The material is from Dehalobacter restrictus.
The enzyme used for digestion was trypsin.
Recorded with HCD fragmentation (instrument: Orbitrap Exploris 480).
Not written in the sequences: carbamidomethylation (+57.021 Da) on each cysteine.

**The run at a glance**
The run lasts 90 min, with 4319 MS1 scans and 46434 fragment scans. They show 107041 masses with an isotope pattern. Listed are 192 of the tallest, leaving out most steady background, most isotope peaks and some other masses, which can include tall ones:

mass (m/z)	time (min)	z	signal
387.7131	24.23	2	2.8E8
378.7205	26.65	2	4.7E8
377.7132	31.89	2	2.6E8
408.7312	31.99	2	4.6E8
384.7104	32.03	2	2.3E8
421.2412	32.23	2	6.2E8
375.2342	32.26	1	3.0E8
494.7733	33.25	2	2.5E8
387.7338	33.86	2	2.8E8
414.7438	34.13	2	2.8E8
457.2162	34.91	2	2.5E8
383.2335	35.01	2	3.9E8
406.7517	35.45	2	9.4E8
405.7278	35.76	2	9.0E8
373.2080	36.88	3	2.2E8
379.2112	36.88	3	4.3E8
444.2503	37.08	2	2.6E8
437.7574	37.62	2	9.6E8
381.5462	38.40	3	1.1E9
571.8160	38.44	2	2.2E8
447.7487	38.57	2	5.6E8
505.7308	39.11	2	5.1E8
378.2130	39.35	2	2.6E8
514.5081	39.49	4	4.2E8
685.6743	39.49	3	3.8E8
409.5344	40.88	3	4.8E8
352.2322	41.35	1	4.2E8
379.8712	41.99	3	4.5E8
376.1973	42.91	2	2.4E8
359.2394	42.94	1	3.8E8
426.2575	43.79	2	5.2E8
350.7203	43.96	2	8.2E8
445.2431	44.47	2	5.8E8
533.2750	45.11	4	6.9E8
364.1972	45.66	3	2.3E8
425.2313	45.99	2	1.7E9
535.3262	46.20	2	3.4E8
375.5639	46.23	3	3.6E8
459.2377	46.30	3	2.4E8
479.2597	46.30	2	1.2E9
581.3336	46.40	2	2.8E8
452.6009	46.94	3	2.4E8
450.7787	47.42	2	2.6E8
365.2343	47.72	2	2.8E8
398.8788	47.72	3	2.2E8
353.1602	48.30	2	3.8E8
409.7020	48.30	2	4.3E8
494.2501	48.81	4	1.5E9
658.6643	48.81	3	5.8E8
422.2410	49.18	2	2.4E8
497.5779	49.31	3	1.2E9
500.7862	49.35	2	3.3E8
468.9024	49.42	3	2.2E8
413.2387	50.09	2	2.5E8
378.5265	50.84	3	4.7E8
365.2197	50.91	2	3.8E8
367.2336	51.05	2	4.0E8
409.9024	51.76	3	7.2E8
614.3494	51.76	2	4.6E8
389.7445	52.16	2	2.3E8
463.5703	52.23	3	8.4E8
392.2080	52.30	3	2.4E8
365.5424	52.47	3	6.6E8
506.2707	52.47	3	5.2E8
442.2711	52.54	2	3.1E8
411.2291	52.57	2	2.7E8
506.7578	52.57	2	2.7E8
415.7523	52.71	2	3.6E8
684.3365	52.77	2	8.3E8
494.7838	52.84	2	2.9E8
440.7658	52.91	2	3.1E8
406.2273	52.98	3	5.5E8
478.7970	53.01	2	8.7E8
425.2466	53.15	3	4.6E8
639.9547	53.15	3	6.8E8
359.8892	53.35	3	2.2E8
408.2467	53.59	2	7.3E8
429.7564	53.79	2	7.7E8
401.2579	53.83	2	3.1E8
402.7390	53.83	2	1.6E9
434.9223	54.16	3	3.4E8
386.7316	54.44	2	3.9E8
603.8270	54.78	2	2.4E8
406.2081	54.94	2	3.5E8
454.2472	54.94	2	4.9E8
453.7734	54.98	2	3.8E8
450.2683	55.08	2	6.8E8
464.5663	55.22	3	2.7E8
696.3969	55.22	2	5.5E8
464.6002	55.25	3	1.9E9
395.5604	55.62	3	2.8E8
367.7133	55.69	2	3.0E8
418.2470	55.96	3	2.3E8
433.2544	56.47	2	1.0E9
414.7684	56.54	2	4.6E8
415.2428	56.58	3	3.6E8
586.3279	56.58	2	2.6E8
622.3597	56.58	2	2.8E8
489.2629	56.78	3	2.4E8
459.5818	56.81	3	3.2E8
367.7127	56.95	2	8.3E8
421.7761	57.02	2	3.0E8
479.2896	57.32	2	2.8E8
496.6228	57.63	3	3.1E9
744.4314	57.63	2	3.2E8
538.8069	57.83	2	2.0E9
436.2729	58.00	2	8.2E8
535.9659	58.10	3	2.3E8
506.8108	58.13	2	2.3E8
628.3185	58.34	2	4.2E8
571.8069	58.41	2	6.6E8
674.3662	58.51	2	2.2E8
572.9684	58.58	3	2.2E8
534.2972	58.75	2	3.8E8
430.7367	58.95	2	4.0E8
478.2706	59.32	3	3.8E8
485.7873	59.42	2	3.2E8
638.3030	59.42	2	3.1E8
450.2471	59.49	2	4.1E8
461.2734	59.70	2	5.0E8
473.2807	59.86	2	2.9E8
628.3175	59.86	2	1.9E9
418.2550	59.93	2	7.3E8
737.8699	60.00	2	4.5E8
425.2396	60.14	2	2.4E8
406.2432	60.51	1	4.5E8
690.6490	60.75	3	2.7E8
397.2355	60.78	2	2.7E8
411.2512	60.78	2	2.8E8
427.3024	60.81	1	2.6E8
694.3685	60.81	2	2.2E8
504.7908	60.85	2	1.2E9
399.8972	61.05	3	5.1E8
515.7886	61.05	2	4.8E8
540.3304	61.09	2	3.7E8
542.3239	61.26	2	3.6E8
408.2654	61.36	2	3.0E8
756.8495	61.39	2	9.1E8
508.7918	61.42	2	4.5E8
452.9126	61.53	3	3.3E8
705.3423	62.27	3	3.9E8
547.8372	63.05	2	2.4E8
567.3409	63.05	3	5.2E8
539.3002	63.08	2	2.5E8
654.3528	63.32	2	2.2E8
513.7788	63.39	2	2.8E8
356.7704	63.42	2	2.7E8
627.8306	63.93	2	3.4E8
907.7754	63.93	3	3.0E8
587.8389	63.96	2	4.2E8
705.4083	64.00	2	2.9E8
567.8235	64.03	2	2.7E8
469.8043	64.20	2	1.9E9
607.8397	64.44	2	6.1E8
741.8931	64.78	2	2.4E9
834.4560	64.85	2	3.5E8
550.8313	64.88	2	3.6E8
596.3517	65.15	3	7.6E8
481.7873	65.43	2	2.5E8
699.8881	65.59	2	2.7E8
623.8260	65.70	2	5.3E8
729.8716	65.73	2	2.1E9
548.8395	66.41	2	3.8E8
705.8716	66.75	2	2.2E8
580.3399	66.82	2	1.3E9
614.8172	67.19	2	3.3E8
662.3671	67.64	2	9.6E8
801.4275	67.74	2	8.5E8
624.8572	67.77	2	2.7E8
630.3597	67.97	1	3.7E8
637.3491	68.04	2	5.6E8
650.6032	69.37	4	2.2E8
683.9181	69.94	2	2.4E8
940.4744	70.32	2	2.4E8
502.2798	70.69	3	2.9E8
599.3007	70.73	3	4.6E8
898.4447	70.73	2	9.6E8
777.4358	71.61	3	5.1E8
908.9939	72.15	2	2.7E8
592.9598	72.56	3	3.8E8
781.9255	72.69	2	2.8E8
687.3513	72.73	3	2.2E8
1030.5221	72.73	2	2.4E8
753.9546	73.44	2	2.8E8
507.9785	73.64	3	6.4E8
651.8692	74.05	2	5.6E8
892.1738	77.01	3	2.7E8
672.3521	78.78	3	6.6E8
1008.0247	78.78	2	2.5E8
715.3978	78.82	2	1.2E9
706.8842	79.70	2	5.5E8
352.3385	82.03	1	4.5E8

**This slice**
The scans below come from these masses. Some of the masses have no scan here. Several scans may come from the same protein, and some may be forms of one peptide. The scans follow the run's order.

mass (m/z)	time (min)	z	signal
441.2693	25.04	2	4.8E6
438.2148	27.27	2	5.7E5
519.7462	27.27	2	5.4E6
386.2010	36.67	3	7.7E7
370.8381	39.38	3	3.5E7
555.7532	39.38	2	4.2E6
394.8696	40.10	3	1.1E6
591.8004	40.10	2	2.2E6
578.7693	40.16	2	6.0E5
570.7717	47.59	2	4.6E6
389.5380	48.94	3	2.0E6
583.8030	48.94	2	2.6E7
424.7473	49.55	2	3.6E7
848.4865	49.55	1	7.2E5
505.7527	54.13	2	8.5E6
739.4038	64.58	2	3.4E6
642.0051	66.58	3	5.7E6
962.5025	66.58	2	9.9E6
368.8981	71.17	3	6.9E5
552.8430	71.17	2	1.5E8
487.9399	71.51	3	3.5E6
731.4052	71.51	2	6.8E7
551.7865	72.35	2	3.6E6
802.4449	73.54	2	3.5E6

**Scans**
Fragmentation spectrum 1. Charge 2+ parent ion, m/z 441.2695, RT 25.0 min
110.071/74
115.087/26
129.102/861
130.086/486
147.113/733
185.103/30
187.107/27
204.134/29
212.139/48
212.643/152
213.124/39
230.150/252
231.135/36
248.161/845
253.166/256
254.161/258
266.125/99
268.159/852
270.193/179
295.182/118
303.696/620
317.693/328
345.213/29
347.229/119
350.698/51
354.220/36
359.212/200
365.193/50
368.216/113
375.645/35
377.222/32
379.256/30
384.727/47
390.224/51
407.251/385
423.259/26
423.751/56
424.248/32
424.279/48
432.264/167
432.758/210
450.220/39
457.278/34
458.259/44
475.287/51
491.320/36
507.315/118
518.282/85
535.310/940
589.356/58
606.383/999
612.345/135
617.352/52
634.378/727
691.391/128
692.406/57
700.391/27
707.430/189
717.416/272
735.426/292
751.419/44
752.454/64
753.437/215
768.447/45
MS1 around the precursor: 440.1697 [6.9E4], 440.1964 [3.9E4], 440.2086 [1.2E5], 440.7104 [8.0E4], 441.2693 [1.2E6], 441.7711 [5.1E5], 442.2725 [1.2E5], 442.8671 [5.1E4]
Putative IDs: {"IRHQVTK": "99%"}
Explained peaks: 147.113 [y1], 248.161 [y2], 347.229 [y3], 475.287 [y4], 612.345 [y5], 768.447 [y6], 384.727 [y6^2], 270.193 [b2], 407.251 [b3], 535.310 [b4], 268.159 [b4^2], 634.378 [b5], 317.693 [b5^2], 735.426 [b6], 368.216 [b6^2], 129.102 [y1-H2O], 130.086 [y1-NH3], 230.150 [y2-H2O], 231.135 [y2-NH3], 457.278 [y4-H2O], 458.259 [y4-NH3], 751.419 [y6-NH3], 253.166 [b2-NH3], 390.224 [b3-NH3], 518.282 [b4-NH3], 617.352 [b5-NH3], 717.416 [b6-H2O], 359.212 [b6-H2O^2], 379.256 [a3], 507.315 [a4], 606.383 [a5], 707.430 [a6], 432.264 [parent-H2O^2], 432.758 [parent-NH3^2], 266.125 [HQ internal], 365.193 [HQV internal], 110.071 [immonium H]

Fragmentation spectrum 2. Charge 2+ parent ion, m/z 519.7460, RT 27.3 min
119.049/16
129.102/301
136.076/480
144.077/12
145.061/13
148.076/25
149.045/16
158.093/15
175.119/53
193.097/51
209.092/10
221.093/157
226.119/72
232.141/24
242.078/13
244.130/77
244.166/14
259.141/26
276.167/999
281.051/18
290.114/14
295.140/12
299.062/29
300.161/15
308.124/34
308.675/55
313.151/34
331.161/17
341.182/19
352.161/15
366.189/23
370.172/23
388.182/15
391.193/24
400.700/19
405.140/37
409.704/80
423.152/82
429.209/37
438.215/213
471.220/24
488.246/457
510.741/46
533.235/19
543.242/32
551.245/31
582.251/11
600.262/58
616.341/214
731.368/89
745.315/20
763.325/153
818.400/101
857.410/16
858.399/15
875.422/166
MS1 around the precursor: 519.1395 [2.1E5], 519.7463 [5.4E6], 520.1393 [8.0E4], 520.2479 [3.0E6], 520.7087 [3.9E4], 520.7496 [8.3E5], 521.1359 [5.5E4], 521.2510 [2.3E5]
Putative IDs: {"YGSDKPDTR": "99%"}
Explained peaks: 175.119 [y1], 276.167 [y2], 391.193 [y3], 488.246 [y4], 616.341 [y5], 308.675 [y5^2], 731.368 [y6], 366.189 [y6^2], 818.400 [y7], 409.704 [y7^2], 875.422 [y8], 438.215 [y8^2], 221.093 [b2], 308.124 [b3], 423.152 [b4], 551.245 [b5], 763.325 [b7], 158.093 [y1-NH3], 259.141 [y2-NH3], 471.220 [y4-NH3], 300.161 [y5-NH3^2], 400.700 [y7-H2O^2], 857.410 [y8-H2O], 858.399 [y8-NH3], 429.209 [y8-H2O^2], 290.114 [b3-H2O], 405.140 [b4-H2O], 533.235 [b5-H2O], 745.315 [b7-H2O], 193.097 [a2], 510.741 [parent-H2O^2], 145.061 [GS internal], 244.130 [DK internal], 313.151 [SDK-H2O internal], 331.161 [SDK internal], 341.182 [DKP internal], 388.182 [GSDK internal], 136.076 [immonium Y]

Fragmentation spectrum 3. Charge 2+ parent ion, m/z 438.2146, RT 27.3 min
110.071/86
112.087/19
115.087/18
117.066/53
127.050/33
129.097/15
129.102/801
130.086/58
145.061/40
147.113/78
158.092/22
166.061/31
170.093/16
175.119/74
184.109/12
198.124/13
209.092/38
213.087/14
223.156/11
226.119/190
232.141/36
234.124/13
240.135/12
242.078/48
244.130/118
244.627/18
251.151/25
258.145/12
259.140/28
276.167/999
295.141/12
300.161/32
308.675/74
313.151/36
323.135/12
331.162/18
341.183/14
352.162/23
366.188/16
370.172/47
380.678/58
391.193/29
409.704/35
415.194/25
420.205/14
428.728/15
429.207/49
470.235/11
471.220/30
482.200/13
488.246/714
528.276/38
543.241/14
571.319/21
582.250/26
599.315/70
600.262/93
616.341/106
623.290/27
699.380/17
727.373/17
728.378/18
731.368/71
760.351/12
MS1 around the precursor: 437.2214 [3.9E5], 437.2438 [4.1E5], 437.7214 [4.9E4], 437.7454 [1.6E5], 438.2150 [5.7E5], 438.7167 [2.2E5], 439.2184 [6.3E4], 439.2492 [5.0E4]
Compared with scan 2, this peptide measures about 163.06 Da lighter. The two peak together, so the shorter may have broken off the longer in the ion source. The peaks in common include that scan's y2, y3, y4, y5, y5^2, y6, y6^2 and y7^2. Moved by the same mass: scan 2's b3 to 145.061 (b2 here), b7 to 600.262 (b6 here).
Putative IDs: {"GSDKPDTR": "99%"}
Explained peaks: 175.119 [y1], 276.167 [y2], 391.193 [y3], 488.246 [y4], 244.627 [y4^2], 616.341 [y5], 308.675 [y5^2], 731.368 [y6], 366.188 [y6^2], 409.704 [y7^2], 145.061 [b2], 600.262 [b6], 158.092 [y1-NH3], 259.140 [y2-NH3], 470.235 [y4-H2O], 471.220 [y4-NH3], 599.315 [y5-NH3], 300.161 [y5-NH3^2], 127.050 [b2-H2O], 242.078 [b3-H2O], 370.172 [b4-H2O], 582.250 [b6-H2O], 117.066 [a2], 429.207 [parent-H2O^2], 213.087 [PD internal], 244.130 [DK internal], 313.151 [SDK-H2O internal], 331.162 [SDK internal], 341.183 [DKP internal], 112.087 [immonium R-NH3]

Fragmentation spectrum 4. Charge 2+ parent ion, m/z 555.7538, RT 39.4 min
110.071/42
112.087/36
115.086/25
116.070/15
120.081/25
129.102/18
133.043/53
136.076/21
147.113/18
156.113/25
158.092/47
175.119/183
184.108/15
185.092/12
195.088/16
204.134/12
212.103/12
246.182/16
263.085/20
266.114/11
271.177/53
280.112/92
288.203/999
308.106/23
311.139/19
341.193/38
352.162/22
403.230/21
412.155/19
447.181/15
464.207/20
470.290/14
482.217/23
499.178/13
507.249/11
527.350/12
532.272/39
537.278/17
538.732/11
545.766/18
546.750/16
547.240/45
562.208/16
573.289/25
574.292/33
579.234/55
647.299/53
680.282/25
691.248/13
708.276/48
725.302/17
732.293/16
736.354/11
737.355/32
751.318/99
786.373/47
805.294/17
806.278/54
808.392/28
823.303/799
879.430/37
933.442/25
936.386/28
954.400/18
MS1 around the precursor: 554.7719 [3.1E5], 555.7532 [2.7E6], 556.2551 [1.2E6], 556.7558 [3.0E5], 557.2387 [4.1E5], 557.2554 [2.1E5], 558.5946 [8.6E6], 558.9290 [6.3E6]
Putative IDs: {"CFRDEDLR": "99%"}
Explained peaks: 175.119 [y1], 288.203 [y2], 403.230 [y3], 532.272 [y4], 647.299 [y5], 308.106 [b2], 464.207 [b3], 579.234 [b4], 708.276 [b5], 823.303 [b6], 412.155 [b6^2], 936.386 [b7], 158.092 [y1-NH3], 271.177 [y2-NH3], 786.373 [y6-NH3], 933.442 [y7-NH3], 447.181 [b3-NH3], 562.208 [b4-NH3], 691.248 [b5-NH3], 805.294 [b6-H2O], 806.278 [b6-NH3], 133.043 [a1], 280.112 [a2], 680.282 [a5], 546.750 [parent-H2O^2], 547.240 [parent-NH3^2], 112.087 [immonium R-NH3], 120.081 [immonium F]

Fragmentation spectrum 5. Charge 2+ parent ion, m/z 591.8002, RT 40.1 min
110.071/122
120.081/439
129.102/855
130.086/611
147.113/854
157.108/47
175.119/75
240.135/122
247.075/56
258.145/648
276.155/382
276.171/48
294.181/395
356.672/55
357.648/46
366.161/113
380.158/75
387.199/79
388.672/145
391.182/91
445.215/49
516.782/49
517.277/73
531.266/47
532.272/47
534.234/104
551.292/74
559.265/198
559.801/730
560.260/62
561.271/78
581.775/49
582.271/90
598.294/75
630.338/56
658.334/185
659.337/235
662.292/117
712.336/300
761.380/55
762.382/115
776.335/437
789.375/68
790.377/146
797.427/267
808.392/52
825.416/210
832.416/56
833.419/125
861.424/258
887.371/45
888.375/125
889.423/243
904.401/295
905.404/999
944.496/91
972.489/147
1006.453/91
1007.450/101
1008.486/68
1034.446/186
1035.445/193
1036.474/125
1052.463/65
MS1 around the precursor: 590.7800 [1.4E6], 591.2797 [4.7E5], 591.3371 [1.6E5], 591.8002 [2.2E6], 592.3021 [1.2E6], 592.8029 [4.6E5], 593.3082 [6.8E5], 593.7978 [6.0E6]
Putative IDs: {"RTEM[Oxidation]QNIFK": "99%"}
Explained peaks: 147.113 [y1], 294.181 [y2], 387.199 [b3], 534.234 [b4], 662.292 [b5], 776.335 [b6], 388.672 [b6^2], 889.423 [b7], 445.215 [b7^2], 129.102 [y1-H2O], 130.086 [y1-NH3], 276.171 [y2-H2O], 1008.486 [y8-H2O], 598.294 [b5-CH4SO], 712.336 [b6-CH4SO], 380.158 [b6-NH3^2], 825.416 [b7-CH4SO], 972.489 [b8-CH4SO], 861.424 [a7], 559.801 [parent-CH4SO^2], 120.081 [immonium F]
Likely co-fragmented peptide: RLCEVMDEK, 2+, precursor 590.28. Ions: 276.155 [y2], 391.182 [y3], 559.265 [b4], 658.334 [b5], 789.375 [b6], 904.401 [b7]

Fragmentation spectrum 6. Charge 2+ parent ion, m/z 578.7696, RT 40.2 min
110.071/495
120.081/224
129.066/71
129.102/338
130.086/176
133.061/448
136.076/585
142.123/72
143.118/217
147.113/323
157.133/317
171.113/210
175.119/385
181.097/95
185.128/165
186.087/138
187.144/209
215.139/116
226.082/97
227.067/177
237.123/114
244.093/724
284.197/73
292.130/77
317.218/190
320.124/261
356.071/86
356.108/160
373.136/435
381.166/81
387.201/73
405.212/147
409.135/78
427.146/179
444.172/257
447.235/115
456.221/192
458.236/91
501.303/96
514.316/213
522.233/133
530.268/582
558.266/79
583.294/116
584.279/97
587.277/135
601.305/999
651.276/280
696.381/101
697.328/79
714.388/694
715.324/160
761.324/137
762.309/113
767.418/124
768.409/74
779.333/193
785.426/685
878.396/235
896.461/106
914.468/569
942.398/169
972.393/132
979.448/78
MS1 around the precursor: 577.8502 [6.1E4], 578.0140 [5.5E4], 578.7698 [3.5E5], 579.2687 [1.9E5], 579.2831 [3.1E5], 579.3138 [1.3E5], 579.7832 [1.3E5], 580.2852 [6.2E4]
Putative IDs: {"LTYQEAM[Oxidation]ER": "99%"}
Explained peaks: 175.119 [y1], 522.233 [y4], 651.276 [y5], 779.333 [y6], 942.398 [y7], 215.139 [b2], 387.201 [y3-CH4SO], 458.236 [y4-CH4SO], 587.277 [y5-CH4SO], 761.324 [y6-H2O], 762.309 [y6-NH3], 381.166 [y6-H2O^2], 878.396 [y7-CH4SO], 979.448 [y8-CH4SO], 187.144 [a2], 136.076 [immonium Y]

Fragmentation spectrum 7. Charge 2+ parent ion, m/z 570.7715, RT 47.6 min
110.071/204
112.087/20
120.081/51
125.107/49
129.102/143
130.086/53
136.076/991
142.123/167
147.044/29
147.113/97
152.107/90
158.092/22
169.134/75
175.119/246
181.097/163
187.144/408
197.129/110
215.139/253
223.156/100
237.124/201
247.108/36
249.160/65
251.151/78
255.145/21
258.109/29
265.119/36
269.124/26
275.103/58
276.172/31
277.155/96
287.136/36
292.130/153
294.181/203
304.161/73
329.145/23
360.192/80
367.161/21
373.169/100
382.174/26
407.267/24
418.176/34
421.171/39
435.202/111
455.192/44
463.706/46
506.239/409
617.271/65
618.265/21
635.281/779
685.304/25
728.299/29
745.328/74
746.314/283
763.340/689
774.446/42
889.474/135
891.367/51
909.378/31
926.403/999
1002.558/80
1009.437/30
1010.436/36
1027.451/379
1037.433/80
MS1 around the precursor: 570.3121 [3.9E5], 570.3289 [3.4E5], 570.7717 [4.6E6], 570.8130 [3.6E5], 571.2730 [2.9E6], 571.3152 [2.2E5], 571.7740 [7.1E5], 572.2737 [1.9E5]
Relative to scan 6, this peptide measures about 16.00 Da lighter. Recurring here: that scan's b2 and y1. Moved by the same mass: that scan's y4 to 506.239, y5 to 635.281, y6 to 763.340, y7 to 926.403.
Putative IDs: {"LTYQEAMER": "99%"}
Explained peaks: 175.119 [y1], 304.161 [y2], 435.202 [y3], 506.239 [y4], 635.281 [y5], 763.340 [y6], 382.174 [y6^2], 926.403 [y7], 463.706 [y7^2], 1027.451 [y8], 215.139 [b2], 158.092 [y1-NH3], 287.136 [y2-NH3], 418.176 [y3-NH3], 617.271 [y5-H2O], 745.328 [y6-H2O], 746.314 [y6-NH3], 373.169 [y6-H2O^2], 909.378 [y7-NH3], 455.192 [y7-NH3^2], 1009.437 [y8-H2O], 197.129 [b2-H2O], 360.192 [b3-H2O], 187.144 [a2], 237.124 [TY-CO internal], 247.108 [TY-H2O internal], 258.109 [QE internal], 265.119 [TY internal], 292.130 [YQ internal], 329.145 [QEA internal], 421.171 [YQE internal], 112.087 [immonium R-NH3], 136.076 [immonium Y], 1010.436 [y8-H2O iso1]

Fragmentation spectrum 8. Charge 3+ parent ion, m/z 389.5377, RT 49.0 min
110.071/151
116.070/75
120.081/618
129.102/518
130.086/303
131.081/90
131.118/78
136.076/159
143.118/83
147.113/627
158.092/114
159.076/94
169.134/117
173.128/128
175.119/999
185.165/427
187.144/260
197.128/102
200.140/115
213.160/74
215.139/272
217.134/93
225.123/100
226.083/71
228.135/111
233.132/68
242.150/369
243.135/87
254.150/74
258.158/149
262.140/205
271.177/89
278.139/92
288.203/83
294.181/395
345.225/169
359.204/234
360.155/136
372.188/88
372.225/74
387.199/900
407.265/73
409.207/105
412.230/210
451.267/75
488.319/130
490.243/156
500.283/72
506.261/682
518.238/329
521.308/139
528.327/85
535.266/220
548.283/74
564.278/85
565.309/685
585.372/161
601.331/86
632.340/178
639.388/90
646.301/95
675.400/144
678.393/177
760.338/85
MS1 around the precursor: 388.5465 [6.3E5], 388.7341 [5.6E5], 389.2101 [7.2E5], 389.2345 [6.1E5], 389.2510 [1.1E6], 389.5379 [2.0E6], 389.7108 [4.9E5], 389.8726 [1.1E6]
Relative to scan 5, the neutral mass is about 15.99 Da lighter. Shared peaks include scan 5's b3, y1 and y2. Moved by the same mass: scan 5's b4 to 518.238, b5 to 646.301, b6 to 760.338.
Putative IDs: {"RTEMQNIFK": "99%"}
Explained peaks: 147.113 [y1], 294.181 [y2], 407.265 [y3], 521.308 [y4], 258.158 [b2], 387.199 [b3], 518.238 [b4], 646.301 [b5], 760.338 [b6], 129.102 [y1-H2O], 130.086 [y1-NH3], 632.340 [y5-NH3], 359.204 [a3], 490.243 [a4], 120.081 [immonium F]

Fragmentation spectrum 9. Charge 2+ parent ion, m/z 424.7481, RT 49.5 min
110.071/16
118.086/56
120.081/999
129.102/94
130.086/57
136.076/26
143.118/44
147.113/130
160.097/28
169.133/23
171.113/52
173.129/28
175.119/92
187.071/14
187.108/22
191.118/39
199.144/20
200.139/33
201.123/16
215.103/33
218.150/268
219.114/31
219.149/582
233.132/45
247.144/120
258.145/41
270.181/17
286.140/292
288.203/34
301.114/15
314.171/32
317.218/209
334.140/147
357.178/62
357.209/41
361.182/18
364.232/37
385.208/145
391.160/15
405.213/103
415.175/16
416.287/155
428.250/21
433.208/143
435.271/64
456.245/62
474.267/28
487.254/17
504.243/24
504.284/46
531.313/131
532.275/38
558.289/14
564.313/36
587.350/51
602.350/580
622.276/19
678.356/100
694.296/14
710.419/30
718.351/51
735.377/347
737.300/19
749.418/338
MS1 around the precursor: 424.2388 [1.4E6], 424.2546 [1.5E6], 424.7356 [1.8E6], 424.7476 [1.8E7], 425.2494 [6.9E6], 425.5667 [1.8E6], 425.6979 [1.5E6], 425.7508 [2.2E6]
Putative IDs: {"VFADVVAK": "99%"}
Explained peaks: 147.113 [y1], 218.150 [y2], 317.218 [y3], 416.287 [y4], 531.313 [y5], 602.350 [y6], 749.418 [y7], 247.144 [b2], 433.208 [b4], 532.275 [b5], 129.102 [y1-H2O], 130.086 [y1-NH3], 200.139 [y2-H2O], 201.123 [y2-NH3], 219.149 [a2], 405.213 [a4], 504.284 [a5], 143.118 [VA-CO internal], 171.113 [VA internal], 187.071 [AD internal], 187.108 [DV-CO internal], 191.118 [FA-CO internal], 199.144 [VV internal], 215.103 [DV internal], 219.114 [FA internal], 270.181 [VVA internal], 286.140 [ADV internal], 314.171 [DVV internal], 334.140 [FAD internal], 385.208 [ADVV internal], 120.081 [immonium F]

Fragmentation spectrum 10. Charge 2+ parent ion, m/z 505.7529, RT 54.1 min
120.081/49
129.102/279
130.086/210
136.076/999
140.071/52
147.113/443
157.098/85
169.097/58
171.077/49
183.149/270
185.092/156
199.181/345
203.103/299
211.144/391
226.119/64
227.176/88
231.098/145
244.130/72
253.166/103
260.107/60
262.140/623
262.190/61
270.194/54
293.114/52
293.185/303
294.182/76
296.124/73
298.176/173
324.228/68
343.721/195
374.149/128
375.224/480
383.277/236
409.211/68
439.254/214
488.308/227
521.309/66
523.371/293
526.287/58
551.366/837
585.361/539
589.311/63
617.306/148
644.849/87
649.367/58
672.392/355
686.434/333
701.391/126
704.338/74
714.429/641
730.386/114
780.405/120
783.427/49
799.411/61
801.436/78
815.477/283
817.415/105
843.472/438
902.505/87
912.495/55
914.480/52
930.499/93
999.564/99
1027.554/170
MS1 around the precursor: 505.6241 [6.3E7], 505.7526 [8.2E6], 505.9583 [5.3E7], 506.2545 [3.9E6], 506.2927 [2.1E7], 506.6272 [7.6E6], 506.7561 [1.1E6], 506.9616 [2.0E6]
Compared with scan 8, this peptide measures about 156.10 Da lighter. The peaks in common include scan 8's y1, y2 and y4. Shifted by that mass: that scan's b3 to 231.098 (b2 here).
Putative IDs: {"TEMQNIFK": "90%"}
Explained peaks: 147.113 [y1], 294.182 [y2], 521.309 [y4], 649.367 [y5], 780.405 [y6], 231.098 [b2], 129.102 [y1-H2O], 130.086 [y1-NH3], 203.103 [a2], 120.081 [immonium F]
Likely co-fragmented peptide: IIRPAYESPLIDK, 3+, precursor 505.62. Ions: 227.176 [b2], 262.140 [y2], 375.224 [y3], 383.277 [b3], 488.308 [y4], 551.366 [b5], 585.361 [y5], 672.392 [y6], 714.429 [b6], 801.436 [y7], 843.472 [b7], 1027.554 [b9]

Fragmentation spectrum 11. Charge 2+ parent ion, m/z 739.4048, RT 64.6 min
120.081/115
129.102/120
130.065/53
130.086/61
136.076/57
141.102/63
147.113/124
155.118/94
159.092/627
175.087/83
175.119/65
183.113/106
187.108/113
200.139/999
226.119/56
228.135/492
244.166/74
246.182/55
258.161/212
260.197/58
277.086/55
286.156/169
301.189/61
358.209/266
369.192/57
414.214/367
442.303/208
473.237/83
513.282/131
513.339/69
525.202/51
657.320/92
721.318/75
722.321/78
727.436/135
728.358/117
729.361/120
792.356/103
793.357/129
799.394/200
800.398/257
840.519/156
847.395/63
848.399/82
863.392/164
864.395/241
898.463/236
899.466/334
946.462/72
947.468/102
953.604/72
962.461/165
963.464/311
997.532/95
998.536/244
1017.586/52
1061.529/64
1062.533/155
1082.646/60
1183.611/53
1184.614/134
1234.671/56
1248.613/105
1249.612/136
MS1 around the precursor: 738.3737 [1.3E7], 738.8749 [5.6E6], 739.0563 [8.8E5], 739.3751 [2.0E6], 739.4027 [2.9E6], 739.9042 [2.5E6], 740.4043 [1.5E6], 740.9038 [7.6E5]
Putative IDs: {"FTM[Oxidation]ELIDVAPVVK": "90%"}
Explained peaks: 147.113 [y1], 246.182 [y2], 442.303 [y4], 513.339 [y5], 727.436 [y7], 840.519 [y8], 953.604 [y9], 1082.646 [y10], 525.202 [b4], 129.102 [y1-H2O], 130.086 [y1-NH3], 120.081 [immonium F]

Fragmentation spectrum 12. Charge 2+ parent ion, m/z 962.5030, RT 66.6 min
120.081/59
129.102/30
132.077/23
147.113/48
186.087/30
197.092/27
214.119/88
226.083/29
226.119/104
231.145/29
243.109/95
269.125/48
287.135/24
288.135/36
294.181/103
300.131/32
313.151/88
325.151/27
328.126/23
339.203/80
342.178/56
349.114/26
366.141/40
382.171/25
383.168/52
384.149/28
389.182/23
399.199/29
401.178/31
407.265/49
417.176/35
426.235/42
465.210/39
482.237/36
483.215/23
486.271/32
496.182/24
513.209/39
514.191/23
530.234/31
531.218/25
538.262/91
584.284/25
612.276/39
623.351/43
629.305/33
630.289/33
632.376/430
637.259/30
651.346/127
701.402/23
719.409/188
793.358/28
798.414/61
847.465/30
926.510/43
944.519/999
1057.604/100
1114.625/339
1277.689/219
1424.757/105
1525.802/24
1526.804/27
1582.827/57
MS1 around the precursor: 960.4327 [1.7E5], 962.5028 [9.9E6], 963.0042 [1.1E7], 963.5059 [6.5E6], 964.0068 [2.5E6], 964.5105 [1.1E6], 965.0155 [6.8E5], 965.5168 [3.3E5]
Putative IDs: {"VNQGTFYGLPQSPQIFK": "99%"}
Explained peaks: 147.113 [y1], 294.181 [y2], 407.265 [y3], 632.376 [y5], 719.409 [y6], 847.465 [y7], 944.519 [y8], 1057.604 [y9], 1114.625 [y10], 1277.689 [y11], 1424.757 [y12], 1525.802 [y13], 1582.827 [y14], 214.119 [b2], 342.178 [b3], 399.199 [b4], 129.102 [y1-H2O], 701.402 [y6-H2O], 926.510 [y8-H2O], 197.092 [b2-NH3], 325.151 [b3-NH3], 382.171 [b4-NH3], 482.237 [b5-H2O], 483.215 [b5-NH3], 629.305 [b6-H2O], 630.289 [b6-NH3], 793.358 [b7-NH3], 186.087 [QG internal], 226.119 [PQ internal], 243.109 [NQ internal], 269.125 [QGT-H2O internal], 287.135 [QGT internal], 300.131 [NQG internal], 313.151 [PQS internal], 339.203 [LPQ internal], 401.178 [NQGT internal], 426.235 [LPQS internal], 486.271 [PQIF internal], 538.262 [PQSPQ internal], 651.346 [PQSPQI internal], 120.081 [immonium F], 1526.804 [y13 iso1]

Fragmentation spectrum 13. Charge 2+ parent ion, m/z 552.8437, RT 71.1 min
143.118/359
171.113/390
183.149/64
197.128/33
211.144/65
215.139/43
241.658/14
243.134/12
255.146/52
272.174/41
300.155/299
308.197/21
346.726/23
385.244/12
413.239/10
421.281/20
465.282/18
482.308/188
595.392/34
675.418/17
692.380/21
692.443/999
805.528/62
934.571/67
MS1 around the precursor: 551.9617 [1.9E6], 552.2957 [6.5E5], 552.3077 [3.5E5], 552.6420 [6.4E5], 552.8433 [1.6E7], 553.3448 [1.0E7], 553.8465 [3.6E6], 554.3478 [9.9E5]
Putative IDs: {"GIEIPLPIPR": "99%"}
Explained peaks: 272.174 [y2], 482.308 [y4], 595.392 [y5], 692.443 [y6], 346.726 [y6^2], 805.528 [y7], 934.571 [y8], 171.113 [b2], 300.155 [b3], 413.239 [b4], 255.146 [y2-NH3], 465.282 [y4-NH3], 675.418 [y6-NH3], 143.118 [a2], 385.244 [a4], 183.149 [IP-CO internal], 211.144 [IP internal], 215.139 [IE-CO internal], 243.134 [IE internal], 308.197 [PLP internal], 421.281 [IPLP internal]

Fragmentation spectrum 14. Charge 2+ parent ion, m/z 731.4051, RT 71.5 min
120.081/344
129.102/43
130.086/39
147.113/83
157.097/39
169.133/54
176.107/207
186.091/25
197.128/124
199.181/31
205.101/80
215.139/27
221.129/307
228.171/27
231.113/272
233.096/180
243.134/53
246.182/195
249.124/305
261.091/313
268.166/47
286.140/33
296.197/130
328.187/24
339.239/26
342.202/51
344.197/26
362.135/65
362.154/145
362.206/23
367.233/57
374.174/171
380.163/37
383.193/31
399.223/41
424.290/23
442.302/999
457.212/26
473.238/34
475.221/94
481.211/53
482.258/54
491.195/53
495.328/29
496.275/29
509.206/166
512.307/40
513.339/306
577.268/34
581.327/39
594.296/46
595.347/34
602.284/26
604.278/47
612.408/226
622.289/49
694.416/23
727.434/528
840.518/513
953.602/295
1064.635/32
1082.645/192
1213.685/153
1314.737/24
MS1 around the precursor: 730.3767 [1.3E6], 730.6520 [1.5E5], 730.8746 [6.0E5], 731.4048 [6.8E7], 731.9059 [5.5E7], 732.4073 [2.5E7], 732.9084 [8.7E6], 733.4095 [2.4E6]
Compared with scan 11, this peptide measures about 16.00 Da lighter. The peaks in common include that scan's y1, y2, y4, y5, y7, y8, y9 and y10. Moved by the same mass: scan 11's b4 to 509.206.
Putative IDs: {"FTMELIDVAPVVK": "99%"}
Explained peaks: 147.113 [y1], 246.182 [y2], 442.302 [y4], 513.339 [y5], 612.408 [y6], 727.434 [y7], 840.518 [y8], 953.602 [y9], 1082.645 [y10], 1213.685 [y11], 1314.737 [y12], 249.124 [b2], 380.163 [b3], 509.206 [b4], 622.289 [b5], 129.102 [y1-H2O], 130.086 [y1-NH3], 228.171 [y2-H2O], 424.290 [y4-H2O], 1064.635 [y10-H2O], 231.113 [b2-H2O], 362.154 [b3-H2O], 491.195 [b4-H2O], 604.278 [b5-H2O], 221.129 [a2], 481.211 [a4], 594.296 [a5], 169.133 [PV-CO internal], 197.128 [PV internal], 205.101 [TM-CO internal], 215.139 [EL-CO internal], 233.096 [TM internal], 243.134 [EL internal], 261.091 [ME internal], 268.166 [VAP internal], 286.140 [DVA internal], 296.197 [PVV internal], 328.187 [IDV internal], 342.202 [LID internal], 362.135 [TME internal], 367.233 [VAPV internal], 374.174 [MEL internal], 383.193 [DVAP internal], 399.223 [IDVA internal], 475.221 [TMEL internal], 120.081 [immonium F]

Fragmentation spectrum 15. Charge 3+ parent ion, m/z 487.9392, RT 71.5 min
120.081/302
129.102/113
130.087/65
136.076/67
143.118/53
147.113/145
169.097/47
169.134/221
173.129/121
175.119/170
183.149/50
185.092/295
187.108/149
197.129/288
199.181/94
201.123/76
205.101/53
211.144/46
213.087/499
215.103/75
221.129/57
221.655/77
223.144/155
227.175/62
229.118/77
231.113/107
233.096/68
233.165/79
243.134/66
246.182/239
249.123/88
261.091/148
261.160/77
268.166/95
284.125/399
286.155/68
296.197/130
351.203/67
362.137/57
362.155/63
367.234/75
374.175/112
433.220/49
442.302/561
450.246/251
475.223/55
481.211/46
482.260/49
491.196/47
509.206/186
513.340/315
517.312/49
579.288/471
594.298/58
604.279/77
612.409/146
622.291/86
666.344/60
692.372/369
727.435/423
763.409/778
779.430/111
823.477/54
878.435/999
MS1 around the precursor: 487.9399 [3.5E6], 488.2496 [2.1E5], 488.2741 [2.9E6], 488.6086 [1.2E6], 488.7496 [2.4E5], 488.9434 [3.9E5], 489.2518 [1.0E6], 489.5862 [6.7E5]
The same neutral mass as scan 14, at another charge and at about the same time. The peaks in common include scan 14's b4, b5, y1, y2, y4, y5, y6 and y7.
Putative IDs: {"FTMELIDVAPVVK": "99%"}
Explained peaks: 147.113 [y1], 246.182 [y2], 173.129 [y3^2], 442.302 [y4], 221.655 [y4^2], 513.340 [y5], 612.409 [y6], 727.435 [y7], 249.123 [b2], 509.206 [b4], 622.291 [b5], 129.102 [y1-H2O], 130.087 [y1-NH3], 231.113 [b2-H2O], 362.155 [b3-H2O], 491.196 [b4-H2O], 604.279 [b5-H2O], 221.129 [a2], 481.211 [a4], 594.298 [a5], 482.260 [parent-NH3^3], 268.166 [VAP internal], 296.197 [PVV internal], 362.137 [TME internal], 367.234 [VAPV internal], 374.175 [MEL internal], 475.223 [TMEL internal], 120.081 [immonium F]

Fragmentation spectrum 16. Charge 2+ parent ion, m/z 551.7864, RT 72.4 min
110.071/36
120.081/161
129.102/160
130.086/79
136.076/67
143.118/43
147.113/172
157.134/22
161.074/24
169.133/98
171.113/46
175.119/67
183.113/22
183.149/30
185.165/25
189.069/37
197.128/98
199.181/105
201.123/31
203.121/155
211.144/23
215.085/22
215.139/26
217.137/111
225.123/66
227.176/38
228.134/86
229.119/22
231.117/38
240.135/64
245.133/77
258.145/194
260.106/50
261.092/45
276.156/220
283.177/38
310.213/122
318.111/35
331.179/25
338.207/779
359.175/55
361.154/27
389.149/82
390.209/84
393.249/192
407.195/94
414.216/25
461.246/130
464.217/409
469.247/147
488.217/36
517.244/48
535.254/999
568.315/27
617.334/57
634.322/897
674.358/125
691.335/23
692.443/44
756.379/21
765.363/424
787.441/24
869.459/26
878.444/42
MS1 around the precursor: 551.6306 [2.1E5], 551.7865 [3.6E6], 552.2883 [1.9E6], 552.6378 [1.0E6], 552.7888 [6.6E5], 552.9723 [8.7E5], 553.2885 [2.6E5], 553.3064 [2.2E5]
Putative IDs: {"[Gln->pyro-Glu]-QLLMVAGMEK": "99%"}
Explained peaks: 147.113 [y1], 276.156 [y2], 407.195 [y3], 464.217 [y4], 535.254 [y5], 634.322 [y6], 765.363 [y7], 878.444 [y8], 225.123 [b2], 338.207 [b3], 469.247 [b4], 568.315 [b5], 129.102 [y1-H2O], 130.086 [y1-NH3], 258.145 [y2-H2O], 517.244 [y5-H2O], 197.128 [a2], 310.213 [a3], 143.118 [VA-CO internal], 161.074 [GM-CO internal], 171.113 [VA internal], 189.069 [GM internal], 203.121 [MV-CO internal], 217.137 [LM-CO internal], 228.134 [VAG internal], 231.117 [MV internal], 245.133 [LM internal], 260.106 [AGM internal], 261.092 [ME internal], 318.111 [GME internal], 359.175 [MVAG internal], 389.149 [AGME internal]
Likely co-fragmented peptide: LIEELAEALGGVAGASR, 3+, precursor 552.64. Ions: 175.119 [y1], 227.176 [b2], 390.209 [y4], 461.246 [y5], 617.334 [y7], 674.358 [y8], 787.441 [y9], 869.459 [b8]

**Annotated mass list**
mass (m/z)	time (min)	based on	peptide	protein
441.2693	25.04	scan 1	IRHQVTK	aspS
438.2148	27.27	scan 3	GSDKPDTR	aspS
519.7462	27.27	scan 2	YGSDKPDTR	aspS
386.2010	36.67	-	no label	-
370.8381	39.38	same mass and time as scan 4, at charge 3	CFRDEDLR	aspS
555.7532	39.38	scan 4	CFRDEDLR	aspS
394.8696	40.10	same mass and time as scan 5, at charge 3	RTEM[Oxidation]QNIFK	aspS
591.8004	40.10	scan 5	RTEM[Oxidation]QNIFK	aspS
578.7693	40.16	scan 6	LTYQEAM[Oxidation]ER	aspS
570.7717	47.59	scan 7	LTYQEAMER	aspS
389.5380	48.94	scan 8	RTEMQNIFK	aspS
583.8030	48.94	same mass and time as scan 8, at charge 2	RTEMQNIFK	aspS
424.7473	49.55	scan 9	VFADVVAK	aspS
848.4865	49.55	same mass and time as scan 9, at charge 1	VFADVVAK	aspS
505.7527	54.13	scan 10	TEMQNIFK	aspS
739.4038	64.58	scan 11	FTM[Oxidation]ELIDVAPVVK	aspS
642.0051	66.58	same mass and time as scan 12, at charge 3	VNQGTFYGLPQSPQIFK	aspS
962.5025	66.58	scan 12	VNQGTFYGLPQSPQIFK	aspS
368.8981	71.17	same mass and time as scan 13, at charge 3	GIEIPLPIPR	aspS
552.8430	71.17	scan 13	GIEIPLPIPR	aspS
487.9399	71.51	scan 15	FTMELIDVAPVVK	aspS
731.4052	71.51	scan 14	FTMELIDVAPVVK	aspS
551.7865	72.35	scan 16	[Gln->pyro-Glu]-QLLMVAGMEK	aspS
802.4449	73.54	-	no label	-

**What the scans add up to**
- Scans 1, 2, 3, 4, 5, 6, 7, 8, 9, 10, 11, 12, 13, 14, 15 and 16: 12 peptides of Aspartate--tRNA(Asp/Asn) ligase (aspS, A0A857DHC8). These scans cover residues 136-151, 187-213, 220-227, 266-306 and 312-319 of its 593 residues.